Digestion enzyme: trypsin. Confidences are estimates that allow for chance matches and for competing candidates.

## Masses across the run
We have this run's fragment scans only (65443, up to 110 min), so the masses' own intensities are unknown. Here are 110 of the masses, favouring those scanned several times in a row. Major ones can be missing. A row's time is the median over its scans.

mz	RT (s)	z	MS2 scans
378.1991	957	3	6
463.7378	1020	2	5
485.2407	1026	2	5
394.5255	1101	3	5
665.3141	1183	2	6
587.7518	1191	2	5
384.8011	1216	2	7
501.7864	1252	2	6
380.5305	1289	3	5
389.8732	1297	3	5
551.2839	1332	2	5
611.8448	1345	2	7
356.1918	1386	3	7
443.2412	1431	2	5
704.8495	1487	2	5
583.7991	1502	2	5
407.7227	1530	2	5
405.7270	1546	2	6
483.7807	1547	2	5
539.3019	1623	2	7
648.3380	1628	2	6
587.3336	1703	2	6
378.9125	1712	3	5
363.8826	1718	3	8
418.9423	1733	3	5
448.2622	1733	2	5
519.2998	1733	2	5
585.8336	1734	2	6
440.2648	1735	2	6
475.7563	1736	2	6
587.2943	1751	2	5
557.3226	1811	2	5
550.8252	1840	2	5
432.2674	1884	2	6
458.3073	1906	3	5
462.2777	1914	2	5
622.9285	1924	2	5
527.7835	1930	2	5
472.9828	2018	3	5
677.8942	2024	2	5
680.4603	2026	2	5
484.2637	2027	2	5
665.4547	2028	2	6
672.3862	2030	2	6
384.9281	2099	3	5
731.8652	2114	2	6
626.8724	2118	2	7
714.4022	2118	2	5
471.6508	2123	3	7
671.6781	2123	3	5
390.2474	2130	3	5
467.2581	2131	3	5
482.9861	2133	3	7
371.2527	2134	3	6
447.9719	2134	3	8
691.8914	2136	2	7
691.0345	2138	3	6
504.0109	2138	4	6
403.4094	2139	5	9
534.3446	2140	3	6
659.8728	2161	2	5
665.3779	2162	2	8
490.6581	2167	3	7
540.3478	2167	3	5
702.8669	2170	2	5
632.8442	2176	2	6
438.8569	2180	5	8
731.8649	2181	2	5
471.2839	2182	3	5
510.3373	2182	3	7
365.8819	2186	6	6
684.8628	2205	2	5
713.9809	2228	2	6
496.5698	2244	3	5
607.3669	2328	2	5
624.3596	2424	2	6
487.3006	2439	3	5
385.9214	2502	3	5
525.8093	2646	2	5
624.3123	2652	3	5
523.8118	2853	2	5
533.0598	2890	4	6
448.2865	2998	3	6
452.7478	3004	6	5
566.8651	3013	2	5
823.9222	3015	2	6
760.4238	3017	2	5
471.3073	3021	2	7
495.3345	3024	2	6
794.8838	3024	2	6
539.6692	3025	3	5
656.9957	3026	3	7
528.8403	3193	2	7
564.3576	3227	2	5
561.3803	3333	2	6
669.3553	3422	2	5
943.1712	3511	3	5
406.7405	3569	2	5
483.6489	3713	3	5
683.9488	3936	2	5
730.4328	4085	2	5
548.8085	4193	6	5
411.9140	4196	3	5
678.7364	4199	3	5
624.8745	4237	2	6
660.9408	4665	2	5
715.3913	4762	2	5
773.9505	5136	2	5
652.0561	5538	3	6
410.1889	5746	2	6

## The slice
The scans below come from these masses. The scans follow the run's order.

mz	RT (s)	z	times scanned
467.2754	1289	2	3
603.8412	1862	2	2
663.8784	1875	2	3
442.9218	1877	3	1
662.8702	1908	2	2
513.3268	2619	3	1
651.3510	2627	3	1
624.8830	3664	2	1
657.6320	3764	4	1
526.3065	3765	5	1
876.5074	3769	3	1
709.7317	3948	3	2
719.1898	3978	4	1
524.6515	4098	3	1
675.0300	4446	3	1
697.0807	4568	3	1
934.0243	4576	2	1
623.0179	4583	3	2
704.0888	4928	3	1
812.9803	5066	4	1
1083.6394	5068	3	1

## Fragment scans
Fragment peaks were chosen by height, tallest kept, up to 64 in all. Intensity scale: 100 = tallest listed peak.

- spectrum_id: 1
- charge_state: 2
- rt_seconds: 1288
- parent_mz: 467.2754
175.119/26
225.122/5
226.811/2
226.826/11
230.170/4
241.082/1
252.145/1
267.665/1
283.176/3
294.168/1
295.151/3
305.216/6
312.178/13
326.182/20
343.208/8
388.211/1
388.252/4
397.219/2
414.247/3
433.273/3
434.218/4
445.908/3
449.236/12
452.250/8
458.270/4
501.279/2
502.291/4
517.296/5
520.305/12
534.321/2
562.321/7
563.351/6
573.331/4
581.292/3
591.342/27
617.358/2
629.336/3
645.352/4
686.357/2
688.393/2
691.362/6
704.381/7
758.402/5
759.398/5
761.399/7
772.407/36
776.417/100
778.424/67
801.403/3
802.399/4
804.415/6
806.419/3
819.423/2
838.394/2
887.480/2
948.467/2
ID: (+304.21)-GASAPAR [near certain, 98%]
Labelled peaks: b4 591.342 | y1 175.119 | y3-NH3 326.182 | b3 520.305 | y3 343.208 | a4 563.351 | intact tag 305.216 | b4-H2O 573.331 | b3-H2O 502.291 | precursor-H2O 2+ 458.270 | y4 414.247 | b2 433.273 | y4-NH3 397.219 | y5 501.279 | b5 688.393
Apparently also in the isolation window: (+304.21)-M(+15.99)EQELHHR/3 at m/z 467.24, with y2 312.178 | y3 449.236 | y4 562.321 | b2 581.292 | y5 691.362 | y6 819.423 | b4 838.394 | y7 948.467

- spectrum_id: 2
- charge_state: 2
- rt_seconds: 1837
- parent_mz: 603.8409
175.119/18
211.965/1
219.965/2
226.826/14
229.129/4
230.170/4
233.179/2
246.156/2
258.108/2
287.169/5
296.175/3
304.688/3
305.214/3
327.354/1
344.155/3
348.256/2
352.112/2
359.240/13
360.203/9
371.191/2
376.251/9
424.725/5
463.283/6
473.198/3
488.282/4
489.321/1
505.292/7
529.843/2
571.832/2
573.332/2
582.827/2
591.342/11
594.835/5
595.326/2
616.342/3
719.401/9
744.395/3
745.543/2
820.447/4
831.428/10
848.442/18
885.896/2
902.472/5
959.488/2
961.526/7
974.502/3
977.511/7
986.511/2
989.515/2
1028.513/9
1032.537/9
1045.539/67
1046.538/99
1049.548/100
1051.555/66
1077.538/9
ID: (+304.21)-ASQQQ(+0.98)LAR [near certain, 99%]
Labelled peaks: y1 175.119 | b5 848.442 | y3 359.240 | b3 591.342 | y7 831.428 | b1 376.251 | b4 719.401 | b6 961.526 | b2 463.283 | precursor-H2O 2+ 594.835 | y2-NH3 229.129 | a5 820.447 | y4 488.282 | y6 744.395 | intact tag 305.214 | internal SQQQ(+0.98) 473.198 | internal SQQ 344.155 | y5 616.342 | precursor-NH3 2+ 595.326 | a1 348.256 | b3-H2O 573.332 | y2 246.156 | internal QQ(+0.98)L 371.191

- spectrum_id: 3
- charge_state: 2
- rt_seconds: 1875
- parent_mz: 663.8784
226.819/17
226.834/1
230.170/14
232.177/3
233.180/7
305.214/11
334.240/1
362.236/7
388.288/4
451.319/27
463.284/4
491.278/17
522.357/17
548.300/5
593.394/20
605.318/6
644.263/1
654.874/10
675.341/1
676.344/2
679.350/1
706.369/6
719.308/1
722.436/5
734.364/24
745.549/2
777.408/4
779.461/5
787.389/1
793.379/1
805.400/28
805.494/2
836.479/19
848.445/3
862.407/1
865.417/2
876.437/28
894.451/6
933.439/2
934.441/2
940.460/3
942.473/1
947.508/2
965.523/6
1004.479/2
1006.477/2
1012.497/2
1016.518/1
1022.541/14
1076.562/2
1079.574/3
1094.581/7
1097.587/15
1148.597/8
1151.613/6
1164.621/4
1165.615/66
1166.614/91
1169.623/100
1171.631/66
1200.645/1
ID: (+304.21)-GEGGEAAK(+304.21) [near certain, 99%]
Labelled peaks: b6 805.400 | b7 876.437 | y1 451.319 | b5 734.364 | y3 593.394 | y6 836.479 | y2 522.357 | b2 491.278 | intact tag 305.214 | precursor-H2O 2+ 654.874 | b1 362.236 | y7 965.523 | b4 605.318 | a5 706.369 | b3 548.300 | y5 779.461 | y4 722.436 | a2 463.284 | a6 777.408 | a7 848.445 | y7-H2O 947.508 | b6-H2O 787.389 | a1 334.240

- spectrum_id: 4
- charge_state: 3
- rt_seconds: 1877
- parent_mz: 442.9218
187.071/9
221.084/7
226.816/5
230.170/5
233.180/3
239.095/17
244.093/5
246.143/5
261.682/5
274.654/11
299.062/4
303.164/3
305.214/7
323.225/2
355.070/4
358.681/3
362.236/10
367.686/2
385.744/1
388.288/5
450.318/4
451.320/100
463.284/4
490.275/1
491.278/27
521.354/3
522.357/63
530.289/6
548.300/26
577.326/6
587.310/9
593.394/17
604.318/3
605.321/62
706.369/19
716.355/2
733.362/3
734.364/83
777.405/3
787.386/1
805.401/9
The same neutral mass as scan 3, at another charge and at about the same time. Recurring here: that scan's b2, b3, b4, b5, b6, y1, y2 and y3.
ID: (+304.21)-GEGGEAAK(+304.21) [near certain, 99%]
Labelled peaks: y1 451.320 | b5 734.364 | y2 522.357 | b4 605.321 | b2 491.278 | b3 548.300 | a5 706.369 | y3 593.394 | b1 362.236 | b6 805.401 | b4-H2O 587.310 | internal EG 187.071 | intact tag 305.214 | a4 577.326 | b3-H2O 530.289 | y2 2+ 261.682 | internal EGG 244.093 | a2 463.284 | a6 777.405 | b5-H2O 716.355 | b6-H2O 787.386

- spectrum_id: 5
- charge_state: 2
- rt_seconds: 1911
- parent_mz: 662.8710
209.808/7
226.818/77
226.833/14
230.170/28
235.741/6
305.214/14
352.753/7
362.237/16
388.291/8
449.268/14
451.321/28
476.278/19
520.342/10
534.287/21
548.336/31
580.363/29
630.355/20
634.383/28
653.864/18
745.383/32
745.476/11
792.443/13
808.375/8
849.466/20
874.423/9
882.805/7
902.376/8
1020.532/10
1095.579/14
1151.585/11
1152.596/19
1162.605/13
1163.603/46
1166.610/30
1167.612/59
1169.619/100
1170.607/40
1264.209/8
ID: (+304.21)-GNGPDEK(+304.21) [near certain, 99%]
Labelled peaks: b5 745.383 | y2 580.363 | y1 451.321 | y5 849.466 | b4 630.355 | b2 476.278 | precursor-H2O 2+ 653.864 | b1 362.237 | intact tag 305.214 | y4 792.443 | b6 874.423

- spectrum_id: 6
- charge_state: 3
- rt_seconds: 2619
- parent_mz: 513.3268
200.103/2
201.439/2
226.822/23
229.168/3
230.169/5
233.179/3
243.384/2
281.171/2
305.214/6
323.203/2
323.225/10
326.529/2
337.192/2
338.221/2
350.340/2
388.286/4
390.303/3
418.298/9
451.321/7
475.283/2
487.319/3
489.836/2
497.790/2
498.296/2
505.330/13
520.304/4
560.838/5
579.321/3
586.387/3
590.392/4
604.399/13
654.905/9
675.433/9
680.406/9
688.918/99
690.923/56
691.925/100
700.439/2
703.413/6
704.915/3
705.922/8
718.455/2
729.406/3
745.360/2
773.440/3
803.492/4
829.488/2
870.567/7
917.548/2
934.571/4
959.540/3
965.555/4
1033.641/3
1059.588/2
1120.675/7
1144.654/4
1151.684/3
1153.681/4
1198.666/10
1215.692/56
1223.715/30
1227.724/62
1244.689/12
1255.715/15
ID: (+304.21)-LSVAQQK(+304.21)R [very likely, 90%]
Labelled peaks: b3 604.399 | b2 505.330 | b1 418.298 | b4 675.433 | y7 1120.675 | intact tag 305.214 | y7 2+ 560.838 | b5 803.492 | y2-NH3 590.392 | y5 934.571 | a1 390.303 | y6 1033.641 | b3-H2O 586.387 | b2-H2O 487.319 | y3-NH3 718.455 | y5-NH3 917.548

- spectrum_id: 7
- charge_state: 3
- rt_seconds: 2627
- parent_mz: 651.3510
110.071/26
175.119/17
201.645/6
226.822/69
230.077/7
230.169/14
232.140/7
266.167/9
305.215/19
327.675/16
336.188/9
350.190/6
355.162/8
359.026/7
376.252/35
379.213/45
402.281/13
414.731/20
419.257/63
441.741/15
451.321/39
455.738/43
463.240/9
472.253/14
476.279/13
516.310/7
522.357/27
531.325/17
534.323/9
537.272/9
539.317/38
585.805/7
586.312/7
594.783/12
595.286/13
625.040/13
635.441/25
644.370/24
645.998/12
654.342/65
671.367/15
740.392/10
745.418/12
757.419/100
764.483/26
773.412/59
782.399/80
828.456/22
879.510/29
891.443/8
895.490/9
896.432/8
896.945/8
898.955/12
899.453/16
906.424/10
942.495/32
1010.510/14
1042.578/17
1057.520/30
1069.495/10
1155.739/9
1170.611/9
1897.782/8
ID: (+304.21)-NPQEHYN(+0.98)ELAK(+304.21) [near certain, 99%]
Labelled peaks: b1 419.257 | b4 773.412 | b5 2+ 455.738 | y1 451.321 | y5 879.510 | y2 522.357 | y4 764.483 | imm. H 110.071 | y3 635.441 | b3 644.370 | intact tag 305.215 | y6 1042.578 | b7 2+ isotope 595.286 | a4 745.418 | b7 2+ 594.783 | b6 2+ 537.272 | internal PQE 355.162 | b2 516.310

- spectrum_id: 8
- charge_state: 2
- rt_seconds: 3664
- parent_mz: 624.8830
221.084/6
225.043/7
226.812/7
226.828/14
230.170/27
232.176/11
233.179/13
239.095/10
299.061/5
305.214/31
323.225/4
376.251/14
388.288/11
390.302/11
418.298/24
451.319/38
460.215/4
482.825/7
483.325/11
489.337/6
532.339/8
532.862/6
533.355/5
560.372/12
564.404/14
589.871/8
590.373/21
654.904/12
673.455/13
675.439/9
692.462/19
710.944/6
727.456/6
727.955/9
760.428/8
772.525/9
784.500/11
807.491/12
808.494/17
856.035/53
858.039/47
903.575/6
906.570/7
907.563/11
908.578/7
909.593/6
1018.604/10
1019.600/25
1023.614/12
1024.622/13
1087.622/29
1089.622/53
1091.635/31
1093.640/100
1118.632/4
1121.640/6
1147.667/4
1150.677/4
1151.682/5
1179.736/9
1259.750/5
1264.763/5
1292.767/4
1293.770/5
ID: (+304.21)-AIALVTGGSR [likely, 75%]
Labelled peaks: intact tag 305.214 | b1 376.251 | b4 673.455 | b3 560.372 | b5 772.525 | y8 760.428 | b2 489.337 | y5-NH3 460.215

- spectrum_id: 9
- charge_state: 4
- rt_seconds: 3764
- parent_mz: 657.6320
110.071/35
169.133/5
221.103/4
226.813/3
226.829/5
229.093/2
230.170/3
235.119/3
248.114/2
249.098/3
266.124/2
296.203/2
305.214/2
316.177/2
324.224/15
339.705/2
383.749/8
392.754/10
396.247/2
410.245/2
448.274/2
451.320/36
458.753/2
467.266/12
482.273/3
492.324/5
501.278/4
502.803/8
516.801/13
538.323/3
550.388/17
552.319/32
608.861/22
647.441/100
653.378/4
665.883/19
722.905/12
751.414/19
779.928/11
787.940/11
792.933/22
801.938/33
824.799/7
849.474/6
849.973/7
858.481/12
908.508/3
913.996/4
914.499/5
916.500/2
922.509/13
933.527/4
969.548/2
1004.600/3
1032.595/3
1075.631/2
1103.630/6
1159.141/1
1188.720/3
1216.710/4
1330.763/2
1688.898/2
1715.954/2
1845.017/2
ID: (+304.21)-RNMINVALNNGTLQHPVK(+304.21) [near certain, 99%]
Labelled peaks: y3 647.441 | y1 451.320 | imm. H 110.071 | b12 2+ 801.938 | b7 2+ 552.319 | b12-H2O 2+ 792.933 | b8 2+ 608.861 | b9 2+ 665.883 | b11 2+ 751.414 | y2 550.388 | y3 2+ 324.224 | b6 2+ 516.801 | b14 2+ 922.509 | b5 2+ 467.266 | b10 2+ 722.905 | b13 2+ 858.481 | y4 2+ 392.754 | b13-NH3 2+ 849.973 | b7 1103.630 | b13-H2O 2+ 849.474 | b14-NH3 2+ isotope 914.499 | precursor-NH3 4+ 653.378 | b8 1216.710 | b14-NH3 2+ 913.996 | b5 933.527 | b6 1032.595 | a8 1188.720 | a6 1004.600 | internal HP 235.119 | intact tag 305.214 | b5-NH3 916.500 | b4 2+ 410.245 | internal NN 229.093 | a7 1075.631 | b9 1330.763 | b13 1715.954 | internal QH 266.124 | b5-NH3 2+ 458.753 | y5-NH3 2+ 448.274

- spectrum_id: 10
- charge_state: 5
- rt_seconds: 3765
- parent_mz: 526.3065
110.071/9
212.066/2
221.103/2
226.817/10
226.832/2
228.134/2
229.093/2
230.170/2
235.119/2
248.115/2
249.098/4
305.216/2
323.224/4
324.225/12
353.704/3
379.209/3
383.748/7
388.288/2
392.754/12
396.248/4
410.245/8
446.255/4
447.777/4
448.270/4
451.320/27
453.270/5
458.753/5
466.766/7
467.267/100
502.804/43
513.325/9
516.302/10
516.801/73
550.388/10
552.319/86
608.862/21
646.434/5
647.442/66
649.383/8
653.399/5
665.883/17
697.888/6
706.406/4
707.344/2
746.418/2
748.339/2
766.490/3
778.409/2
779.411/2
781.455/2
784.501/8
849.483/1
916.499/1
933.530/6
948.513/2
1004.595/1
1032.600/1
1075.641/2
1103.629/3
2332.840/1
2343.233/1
Same neutral mass as scan 9, at another charge and at about the same time. Shared peaks include that scan's b7 2+, b8 2+, b9 2+, y1, y2, y3, y3 2+ and y4 2+.
ID: (+304.21)-RNMINVALNNGTLQHPVK(+304.21) [near certain, 99%]
Labelled peaks: b5 2+ 467.267 | b7 2+ 552.319 | b6 2+ 516.801 | y3 647.442 | y1 451.320 | b8 2+ 608.862 | b9 2+ 665.883 | y4 2+ 392.754 | y3 2+ 324.225 | y2 550.388 | y6 2+ 513.325 | imm. H 110.071 | b4 2+ 410.245 | y9 2+ 649.383 | y4 784.501 | b5 933.530 | y10-NH3 2+ 697.888 | b5-NH3 2+ 458.753 | y5-NH3 2+ 448.270 | b3 706.406 | internal LQH 379.209 | b3 2+ 353.704 | y4-H2O 766.490 | b7 1103.629 | internal NN 229.093 | internal IN 228.134 | intact tag 305.216 | a7 1075.641 | internal HP 235.119 | b6 1032.600 | b13-H2O 2+ 849.483 | a6 1004.595 | b5-NH3 916.499

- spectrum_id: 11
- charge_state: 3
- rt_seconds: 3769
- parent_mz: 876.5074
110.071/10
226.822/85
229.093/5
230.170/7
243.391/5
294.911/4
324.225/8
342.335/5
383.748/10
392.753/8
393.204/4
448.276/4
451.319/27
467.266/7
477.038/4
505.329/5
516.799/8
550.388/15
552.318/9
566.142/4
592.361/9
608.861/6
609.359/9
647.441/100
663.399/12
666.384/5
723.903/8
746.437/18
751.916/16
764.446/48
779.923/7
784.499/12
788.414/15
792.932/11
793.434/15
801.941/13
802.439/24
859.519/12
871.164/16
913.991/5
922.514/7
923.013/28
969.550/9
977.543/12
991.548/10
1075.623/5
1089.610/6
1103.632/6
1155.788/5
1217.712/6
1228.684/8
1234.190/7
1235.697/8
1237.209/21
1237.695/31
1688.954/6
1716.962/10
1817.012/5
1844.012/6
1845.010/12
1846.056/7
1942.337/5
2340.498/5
Same neutral mass as scan 9, in a different charge state and at about the same time. The peaks in common include scan 9's b8 2+, b12 2+, b14 2+, y1, y2, y3, y3 2+ and y4 2+.
ID: (+304.21)-RNMINVALNNGTLQHPVK(+304.21) [near certain, 99%]
Labelled peaks: y3 647.441 | y1 451.319 | b12 2+ isotope 802.439 | b12-H2O 2+ isotope 793.434 | y2 550.388 | b12 2+ 801.941 | y4 784.499 | b14 isotope 1845.010 | b12-H2O 2+ 792.932 | imm. H 110.071 | y8 2+ 592.361 | b7 2+ 552.318 | b8 2+ isotope 609.359 | y4 2+ 392.753 | b6 2+ 516.799 | y3 2+ 324.225 | b5 2+ 467.266 | b14 2+ 922.514 | b7 1103.632 | b8 2+ 608.861 | b14 1844.012 | b14-NH3 2+ 913.991

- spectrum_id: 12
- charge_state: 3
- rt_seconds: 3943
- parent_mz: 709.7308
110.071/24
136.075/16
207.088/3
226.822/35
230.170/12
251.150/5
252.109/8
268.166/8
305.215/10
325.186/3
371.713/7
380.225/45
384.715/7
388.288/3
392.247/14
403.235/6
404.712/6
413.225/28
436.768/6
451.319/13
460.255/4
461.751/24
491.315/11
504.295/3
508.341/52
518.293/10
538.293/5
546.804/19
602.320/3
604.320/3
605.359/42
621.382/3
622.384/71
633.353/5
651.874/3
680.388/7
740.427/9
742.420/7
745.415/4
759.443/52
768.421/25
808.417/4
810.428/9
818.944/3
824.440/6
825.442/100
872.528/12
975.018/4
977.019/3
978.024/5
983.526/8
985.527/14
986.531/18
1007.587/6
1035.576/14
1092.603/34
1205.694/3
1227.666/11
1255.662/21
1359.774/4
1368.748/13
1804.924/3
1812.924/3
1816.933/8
ID: (+304.21)-SVNYGPLGYIHNGK(+304.21) [near certain, 99%]
Labelled peaks: b5 825.442 | y3 622.384 | y2 508.341 | y4 759.443 | y4 2+ 380.225 | b3 605.359 | b8 1092.603 | b4 768.421 | imm. H 110.071 | b9 1255.662 | y7 2+ 546.804 | imm. Y 136.075 | b7 1035.576 | b1 392.247 | b10 1368.748 | y1 451.319 | y5 872.528 | a9 1227.666 | b2 491.315 | intact tag 305.215 | y6 2+ 518.293 | b12 2+ 810.428 | a4 740.427 | internal HN 252.109 | internal GPL 268.166 | y4-NH3 742.420 | y4-NH3 2+ 371.713 | y10 2+ 680.388 | y5 2+ 436.768 | a7 1007.587 | y7-NH3 2+ 538.293 | internal IH 251.150 | y10 1359.774 | b5-NH3 808.417 | internal GPLG 325.186 | y12 2+ 818.944 | y9 2+ 651.874 | y8 1205.694

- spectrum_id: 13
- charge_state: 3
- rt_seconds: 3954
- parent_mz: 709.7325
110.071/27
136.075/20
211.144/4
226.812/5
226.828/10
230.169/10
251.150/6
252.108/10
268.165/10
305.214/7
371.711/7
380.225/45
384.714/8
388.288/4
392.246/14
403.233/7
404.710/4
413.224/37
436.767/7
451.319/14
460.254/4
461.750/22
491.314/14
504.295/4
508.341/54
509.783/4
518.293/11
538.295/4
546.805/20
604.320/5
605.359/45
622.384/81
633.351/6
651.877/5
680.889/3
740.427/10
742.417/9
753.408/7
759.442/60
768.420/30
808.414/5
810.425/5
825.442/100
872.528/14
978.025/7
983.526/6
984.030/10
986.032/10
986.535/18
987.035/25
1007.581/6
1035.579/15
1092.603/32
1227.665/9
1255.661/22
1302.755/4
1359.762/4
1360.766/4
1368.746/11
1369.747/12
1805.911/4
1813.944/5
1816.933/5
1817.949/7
The same precursor as scan 12 and at about the same time. Shared peaks include that scan's y4, y4 2+, y5, y5 2+, y6 2+, y7 2+, y9 2+ and y10.
ID: (+304.21)-SVNYGPLGYIHNGK(+304.21) [near certain, 99%]
Labelled peaks: b5 825.442 | y3 622.384 | y4 759.442 | y2 508.341 | y4 2+ 380.225 | b3 605.359 | b8 1092.603 | b4 768.420 | imm. H 110.071 | b9 1255.661 | imm. Y 136.075 | y7 2+ 546.805 | b7 1035.579 | y5 872.528 | b1 392.246 | b2 491.314 | y1 451.319 | b10 isotope 1369.747 | b10 1368.746 | y6 2+ 518.293 | internal HN 252.108 | a4 740.427 | internal GPL 268.165 | y4-NH3 742.417 | a9 1227.665 | y4-NH3 2+ 371.711 | y5 2+ 436.767 | intact tag 305.214 | b11 2+ 753.408 | a7 1007.581 | internal IH 251.150 | b12 2+ 810.425 | y9 2+ 651.877 | b5-NH3 808.414 | y10 isotope 1360.766 | y9 1302.755 | y10 1359.762 | y7-NH3 2+ 538.295 | y6-NH3 2+ 509.783 | internal PL 211.144

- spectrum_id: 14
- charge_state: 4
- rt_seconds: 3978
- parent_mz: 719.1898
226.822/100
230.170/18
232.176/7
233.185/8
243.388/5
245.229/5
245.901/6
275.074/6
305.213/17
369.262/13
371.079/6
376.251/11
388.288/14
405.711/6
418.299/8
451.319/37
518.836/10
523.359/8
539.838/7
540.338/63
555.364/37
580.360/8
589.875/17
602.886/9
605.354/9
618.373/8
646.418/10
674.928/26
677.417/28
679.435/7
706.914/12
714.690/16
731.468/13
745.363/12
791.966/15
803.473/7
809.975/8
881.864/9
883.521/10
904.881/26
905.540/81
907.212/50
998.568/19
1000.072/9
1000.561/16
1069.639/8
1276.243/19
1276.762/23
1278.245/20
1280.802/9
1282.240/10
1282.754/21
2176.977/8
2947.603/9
ID: (+304.21)-K(+304.21)AGVDVLGISTDK(+304.21)PEK(+304.21) [near certain, 99%]
Labelled peaks: b5 2+ 540.338 | y1 451.319 | y4 2+ 555.364 | y3 677.417 | b8 2+ 674.928 | intact tag 305.213 | b6 2+ 589.875 | precursor-H2O 4+ 714.690 | y9 2+ 791.966 | b1 2+ 369.262 | b9 2+ 731.468 | y7 2+ 706.914 | b7 2+ 646.418 | y2 580.360

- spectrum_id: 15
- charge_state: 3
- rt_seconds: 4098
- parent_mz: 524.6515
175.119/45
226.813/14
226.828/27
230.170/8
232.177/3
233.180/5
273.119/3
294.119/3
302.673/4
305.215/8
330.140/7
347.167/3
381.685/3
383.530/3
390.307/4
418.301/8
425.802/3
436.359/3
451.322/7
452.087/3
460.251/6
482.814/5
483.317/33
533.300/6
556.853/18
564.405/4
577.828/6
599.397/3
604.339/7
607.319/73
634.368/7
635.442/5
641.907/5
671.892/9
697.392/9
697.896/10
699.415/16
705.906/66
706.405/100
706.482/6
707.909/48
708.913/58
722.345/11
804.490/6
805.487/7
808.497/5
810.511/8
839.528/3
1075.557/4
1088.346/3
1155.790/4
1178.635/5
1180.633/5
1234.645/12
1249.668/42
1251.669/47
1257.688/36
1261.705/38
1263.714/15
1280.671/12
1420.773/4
ID: (+304.21)-IK(+304.21)DFLGDR [near certain, 99%]
Labelled peaks: y5 607.319 | y1 175.119 | b3 2+ 483.317 | b4 2+ 556.853 | b7 2+ 699.415 | y6 722.345 | b1 418.301 | intact tag 305.215 | y3-NH3 330.140 | y7 2+ 577.828 | y4 460.251 | b6 2+ 641.907 | a1 390.307 | y3 347.167 | y2-NH3 273.119 | b2 2+ 425.802

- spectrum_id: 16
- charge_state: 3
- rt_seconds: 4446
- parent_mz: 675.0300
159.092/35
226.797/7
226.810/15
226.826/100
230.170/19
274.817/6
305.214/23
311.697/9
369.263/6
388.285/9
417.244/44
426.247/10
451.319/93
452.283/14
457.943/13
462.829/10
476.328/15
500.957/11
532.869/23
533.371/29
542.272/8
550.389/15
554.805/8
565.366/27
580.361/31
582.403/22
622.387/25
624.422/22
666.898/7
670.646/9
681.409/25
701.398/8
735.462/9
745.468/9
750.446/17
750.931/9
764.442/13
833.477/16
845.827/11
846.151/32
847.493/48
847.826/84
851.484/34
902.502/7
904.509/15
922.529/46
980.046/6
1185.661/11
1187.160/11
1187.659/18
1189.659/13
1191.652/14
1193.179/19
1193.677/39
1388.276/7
ID: (+304.21)-FLGQTAWSM(+15.99)TEK(+304.21) [near certain, 99%]
Labelled peaks: y1 451.319 | b6 922.529 | imm. W 159.092 | y5-CH4SO 851.484 | y2 580.361 | b2 565.366 | b3 622.387 | y3 681.409 | intact tag 305.214 | b4 750.446 | b5-H2O 833.477 | b1 452.283 | y4-CH4SO 764.442 | y6-H2O 2+ 542.272

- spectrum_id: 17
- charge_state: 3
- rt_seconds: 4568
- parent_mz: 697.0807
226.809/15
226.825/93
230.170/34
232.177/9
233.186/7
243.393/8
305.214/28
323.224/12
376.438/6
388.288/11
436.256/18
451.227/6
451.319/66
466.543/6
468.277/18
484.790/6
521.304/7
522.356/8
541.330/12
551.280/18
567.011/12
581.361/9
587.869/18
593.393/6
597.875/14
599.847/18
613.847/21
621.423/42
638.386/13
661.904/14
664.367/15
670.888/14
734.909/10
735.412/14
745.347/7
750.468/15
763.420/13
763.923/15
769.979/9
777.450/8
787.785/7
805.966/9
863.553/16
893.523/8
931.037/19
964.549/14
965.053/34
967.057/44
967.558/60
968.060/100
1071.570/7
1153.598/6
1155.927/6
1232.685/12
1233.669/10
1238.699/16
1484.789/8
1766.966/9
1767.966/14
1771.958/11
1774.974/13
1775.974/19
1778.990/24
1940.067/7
ID: (+304.21)-MDK(+304.21)GWLEGIK(+304.21) [near certain, 99%]
Labelled peaks: y1 451.319 | y3 621.423 | intact tag 305.214 | b5 2+ 613.847 | b2 551.280 | b1 436.256 | y5 863.553 | b8 2+ isotope 763.923 | y4 750.468 | b7 2+ isotope 735.412 | b8 2+ 763.420 | b7 2+ 734.909 | y8 2+ 769.979

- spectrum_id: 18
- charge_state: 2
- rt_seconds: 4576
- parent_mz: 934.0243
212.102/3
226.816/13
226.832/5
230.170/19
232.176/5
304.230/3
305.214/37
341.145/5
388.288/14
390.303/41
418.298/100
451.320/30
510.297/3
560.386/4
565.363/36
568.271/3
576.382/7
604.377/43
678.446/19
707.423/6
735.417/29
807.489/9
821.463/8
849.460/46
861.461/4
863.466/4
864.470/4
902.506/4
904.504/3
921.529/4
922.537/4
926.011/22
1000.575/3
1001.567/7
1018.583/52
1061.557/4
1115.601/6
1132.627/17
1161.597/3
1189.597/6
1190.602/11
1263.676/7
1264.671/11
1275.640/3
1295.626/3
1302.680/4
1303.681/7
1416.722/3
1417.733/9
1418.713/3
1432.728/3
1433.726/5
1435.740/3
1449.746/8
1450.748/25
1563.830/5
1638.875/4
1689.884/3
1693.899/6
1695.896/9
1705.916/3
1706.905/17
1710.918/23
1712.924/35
ID: (+304.21)-IWMNPNELNK(+304.21) [near certain, 99%]
Labelled peaks: b1 418.298 | y6 1018.583 | b4 849.460 | b2 604.377 | a1 390.303 | intact tag 305.214 | y2 565.363 | y1 451.320 | b3 735.417 | y3 678.446 | y7 1132.627 | y4 807.489 | a4 821.463 | y9 1449.746 | a2 576.382 | y8 1263.676 | b7 1189.597 | y7-NH3 1115.601 | a3 707.423 | internal PNE 341.145 | y9-NH3 isotope 1433.726 | y5 isotope 922.537 | y5 921.529 | b8 1302.680 | internal PNELN 568.271 | b9 1416.722 | a7 1161.597 | y6-H2O 1000.575 | y9-NH3 1432.728 | y5-NH3 904.504 | internal NP 212.102

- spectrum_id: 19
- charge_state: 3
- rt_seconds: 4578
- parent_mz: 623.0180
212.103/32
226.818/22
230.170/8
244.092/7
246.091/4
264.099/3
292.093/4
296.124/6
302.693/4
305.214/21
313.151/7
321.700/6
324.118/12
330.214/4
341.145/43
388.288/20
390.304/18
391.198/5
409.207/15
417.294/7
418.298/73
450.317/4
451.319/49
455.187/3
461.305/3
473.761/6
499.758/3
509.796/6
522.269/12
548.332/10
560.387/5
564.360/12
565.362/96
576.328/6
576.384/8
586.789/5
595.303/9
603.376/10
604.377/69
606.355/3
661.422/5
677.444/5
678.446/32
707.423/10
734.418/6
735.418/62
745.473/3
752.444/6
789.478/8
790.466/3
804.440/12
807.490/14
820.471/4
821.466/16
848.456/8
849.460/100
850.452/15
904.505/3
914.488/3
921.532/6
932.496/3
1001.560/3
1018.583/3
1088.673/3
Same neutral mass as scan 18, at another charge and at about the same time. Shared peaks include scan 18's b3, b4, y1, y2, y3, y4, y5 and y6.
ID: (+304.21)-IWMNPNELNK(+304.21) [near certain, 99%]
Labelled peaks: b4 849.460 | y2 565.362 | b1 418.298 | b2 604.377 | b3 735.418 | y1 451.319 | internal PNE 341.145 | y3 678.446 | internal NP 212.103 | intact tag 305.214 | a1 390.304 | a4 821.466 | y4 807.490 | y2-NH3 548.332 | a3 707.423 | a2 576.384 | y4-H2O 789.478 | internal NE 244.092 | y5 921.532 | y6 2+ 509.796 | y3-NH3 661.422 | internal MN 246.091 | internal NPNE 455.187 | y6 1018.583 | y4-NH3 790.466 | y5-NH3 904.505 | y6-NH3 1001.560

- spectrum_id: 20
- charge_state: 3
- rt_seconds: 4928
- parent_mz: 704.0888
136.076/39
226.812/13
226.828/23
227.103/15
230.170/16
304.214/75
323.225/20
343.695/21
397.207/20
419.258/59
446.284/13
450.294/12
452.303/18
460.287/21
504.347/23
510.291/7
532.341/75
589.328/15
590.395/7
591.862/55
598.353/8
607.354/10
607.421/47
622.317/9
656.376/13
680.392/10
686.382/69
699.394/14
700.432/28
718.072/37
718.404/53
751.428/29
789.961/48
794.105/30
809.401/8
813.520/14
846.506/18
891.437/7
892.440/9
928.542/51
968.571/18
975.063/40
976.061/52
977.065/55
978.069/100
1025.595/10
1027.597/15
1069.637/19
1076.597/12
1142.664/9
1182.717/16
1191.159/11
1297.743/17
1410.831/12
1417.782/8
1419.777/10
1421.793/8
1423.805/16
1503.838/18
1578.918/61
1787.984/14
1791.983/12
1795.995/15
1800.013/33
ID: (+304.21)-NLPALDITFVDK(+304.21)R [near certain, 99%]
Labelled peaks: y2 2+ 304.214 | b2 532.341 | y11 1578.918 | b1 419.258 | y7 2+ 591.862 | b6 928.542 | y11 2+ 789.961 | y2 607.421 | b4 700.432 | a2 504.347 | internal PALD 397.207 | y6 1069.637 | y12 2+ 846.506 | b11 1503.838 | y8 1297.743 | y7 1182.717 | b5 813.520 | y9 1410.831 | b8 1142.664 | y2-NH3 590.395 | internal PALDI 510.291

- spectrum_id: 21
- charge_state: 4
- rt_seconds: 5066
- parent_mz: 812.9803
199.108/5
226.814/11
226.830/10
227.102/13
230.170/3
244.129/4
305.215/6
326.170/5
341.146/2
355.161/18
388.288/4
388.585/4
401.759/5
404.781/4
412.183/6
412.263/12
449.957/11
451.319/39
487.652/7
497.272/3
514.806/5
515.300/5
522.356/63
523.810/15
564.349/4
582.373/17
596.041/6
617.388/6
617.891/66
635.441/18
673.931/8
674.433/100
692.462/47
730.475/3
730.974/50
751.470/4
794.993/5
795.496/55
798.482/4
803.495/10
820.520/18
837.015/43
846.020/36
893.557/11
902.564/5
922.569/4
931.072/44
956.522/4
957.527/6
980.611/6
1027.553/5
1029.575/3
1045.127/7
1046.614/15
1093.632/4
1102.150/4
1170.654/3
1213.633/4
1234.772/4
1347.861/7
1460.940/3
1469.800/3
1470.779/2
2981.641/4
ID: (+304.21)-K(+304.21)ALNQAIIETLGVENPEQGLAK(+304.21) [near certain, 99%]
Labelled peaks: b7 2+ 674.433 | b6 2+ 617.891 | y2 522.356 | b9 2+ 795.496 | b8 2+ 730.974 | y4 692.462 | b12 2+ 931.072 | b10-H2O 2+ 837.015 | y1 451.319 | b10 2+ 846.020 | y3 635.441 | internal PEQ 355.161 | y5 820.520 | b5 2+ 582.373 | y7 1046.614 | y7 2+ 523.810 | internal PE 227.102 | b11-H2O 2+ 893.557 | y5-NH3 803.495 | b7 1347.861 | b14 2+ 1045.127 | b13 2+ 980.611 | internal PEQG 412.183 | intact tag 305.215 | y7-NH3 2+ 515.300 | internal PE-CO 199.108 | y7-H2O 2+ 514.806 | b11 2+ 902.564 | b6 1234.772 | b15 2+ 1102.150 | b15-NH3 2+ 1093.632 | b2 2+ 404.781 | b8 1460.940 | internal ENP 341.146

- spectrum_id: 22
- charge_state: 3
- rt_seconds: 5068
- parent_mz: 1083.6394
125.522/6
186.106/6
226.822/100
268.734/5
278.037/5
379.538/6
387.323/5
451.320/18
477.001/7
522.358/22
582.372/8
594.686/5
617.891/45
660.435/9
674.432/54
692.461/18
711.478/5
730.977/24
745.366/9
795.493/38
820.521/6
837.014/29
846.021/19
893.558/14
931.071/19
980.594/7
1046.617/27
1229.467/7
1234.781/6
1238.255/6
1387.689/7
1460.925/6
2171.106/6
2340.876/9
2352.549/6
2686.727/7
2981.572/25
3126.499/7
The same neutral mass as scan 21, in a different charge state and at about the same time. Recurring here: scan 21's b10 2+, b12 2+, b13 2+, y1, y2, y4, y5 and y7.
ID: (+304.21)-K(+304.21)ALNQAIIETLGVENPEQGLAK(+304.21) [near certain, 99%]
Labelled peaks: b7 2+ 674.432 | b6 2+ 617.891 | b9 2+ 795.493 | b10-H2O 2+ 837.014 | y7 1046.617 | b8 2+ 730.977 | y2 522.358 | b12 2+ 931.071 | b10 2+ 846.021 | y4 692.461 | y1 451.320 | b11-H2O 2+ 893.558 | b5 2+ 582.372 | b13 2+ 980.594 | b6 1234.781 | y5 820.521 | b8 1460.925

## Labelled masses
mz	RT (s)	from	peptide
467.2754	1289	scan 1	(+304.21)-GASAPAR
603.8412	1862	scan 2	(+304.21)-ASQQQ(+0.98)LAR
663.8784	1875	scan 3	(+304.21)-GEGGEAAK(+304.21)
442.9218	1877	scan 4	(+304.21)-GEGGEAAK(+304.21)
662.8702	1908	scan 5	(+304.21)-GNGPDEK(+304.21)
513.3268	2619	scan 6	(+304.21)-LSVAQQK(+304.21)R
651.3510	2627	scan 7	(+304.21)-NPQEHYN(+0.98)ELAK(+304.21)
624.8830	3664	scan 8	(+304.21)-AIALVTGGSR (uncertain)
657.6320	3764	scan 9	(+304.21)-RNMINVALNNGTLQHPVK(+304.21)
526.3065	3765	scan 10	(+304.21)-RNMINVALNNGTLQHPVK(+304.21)
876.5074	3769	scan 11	(+304.21)-RNMINVALNNGTLQHPVK(+304.21)
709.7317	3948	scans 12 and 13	(+304.21)-SVNYGPLGYIHNGK(+304.21)
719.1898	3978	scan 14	(+304.21)-K(+304.21)AGVDVLGISTDK(+304.21)PEK(+304.21)
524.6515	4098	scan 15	(+304.21)-IK(+304.21)DFLGDR
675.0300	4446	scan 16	(+304.21)-FLGQTAWSM(+15.99)TEK(+304.21)
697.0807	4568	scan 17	(+304.21)-MDK(+304.21)GWLEGIK(+304.21)
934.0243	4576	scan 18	(+304.21)-IWMNPNELNK(+304.21)
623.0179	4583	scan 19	(+304.21)-IWMNPNELNK(+304.21)
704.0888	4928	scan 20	(+304.21)-NLPALDITFVDK(+304.21)R
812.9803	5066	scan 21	(+304.21)-K(+304.21)ALNQAIIETLGVENPEQGLAK(+304.21)
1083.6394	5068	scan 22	(+304.21)-K(+304.21)ALNQAIIETLGVENPEQGLAK(+304.21)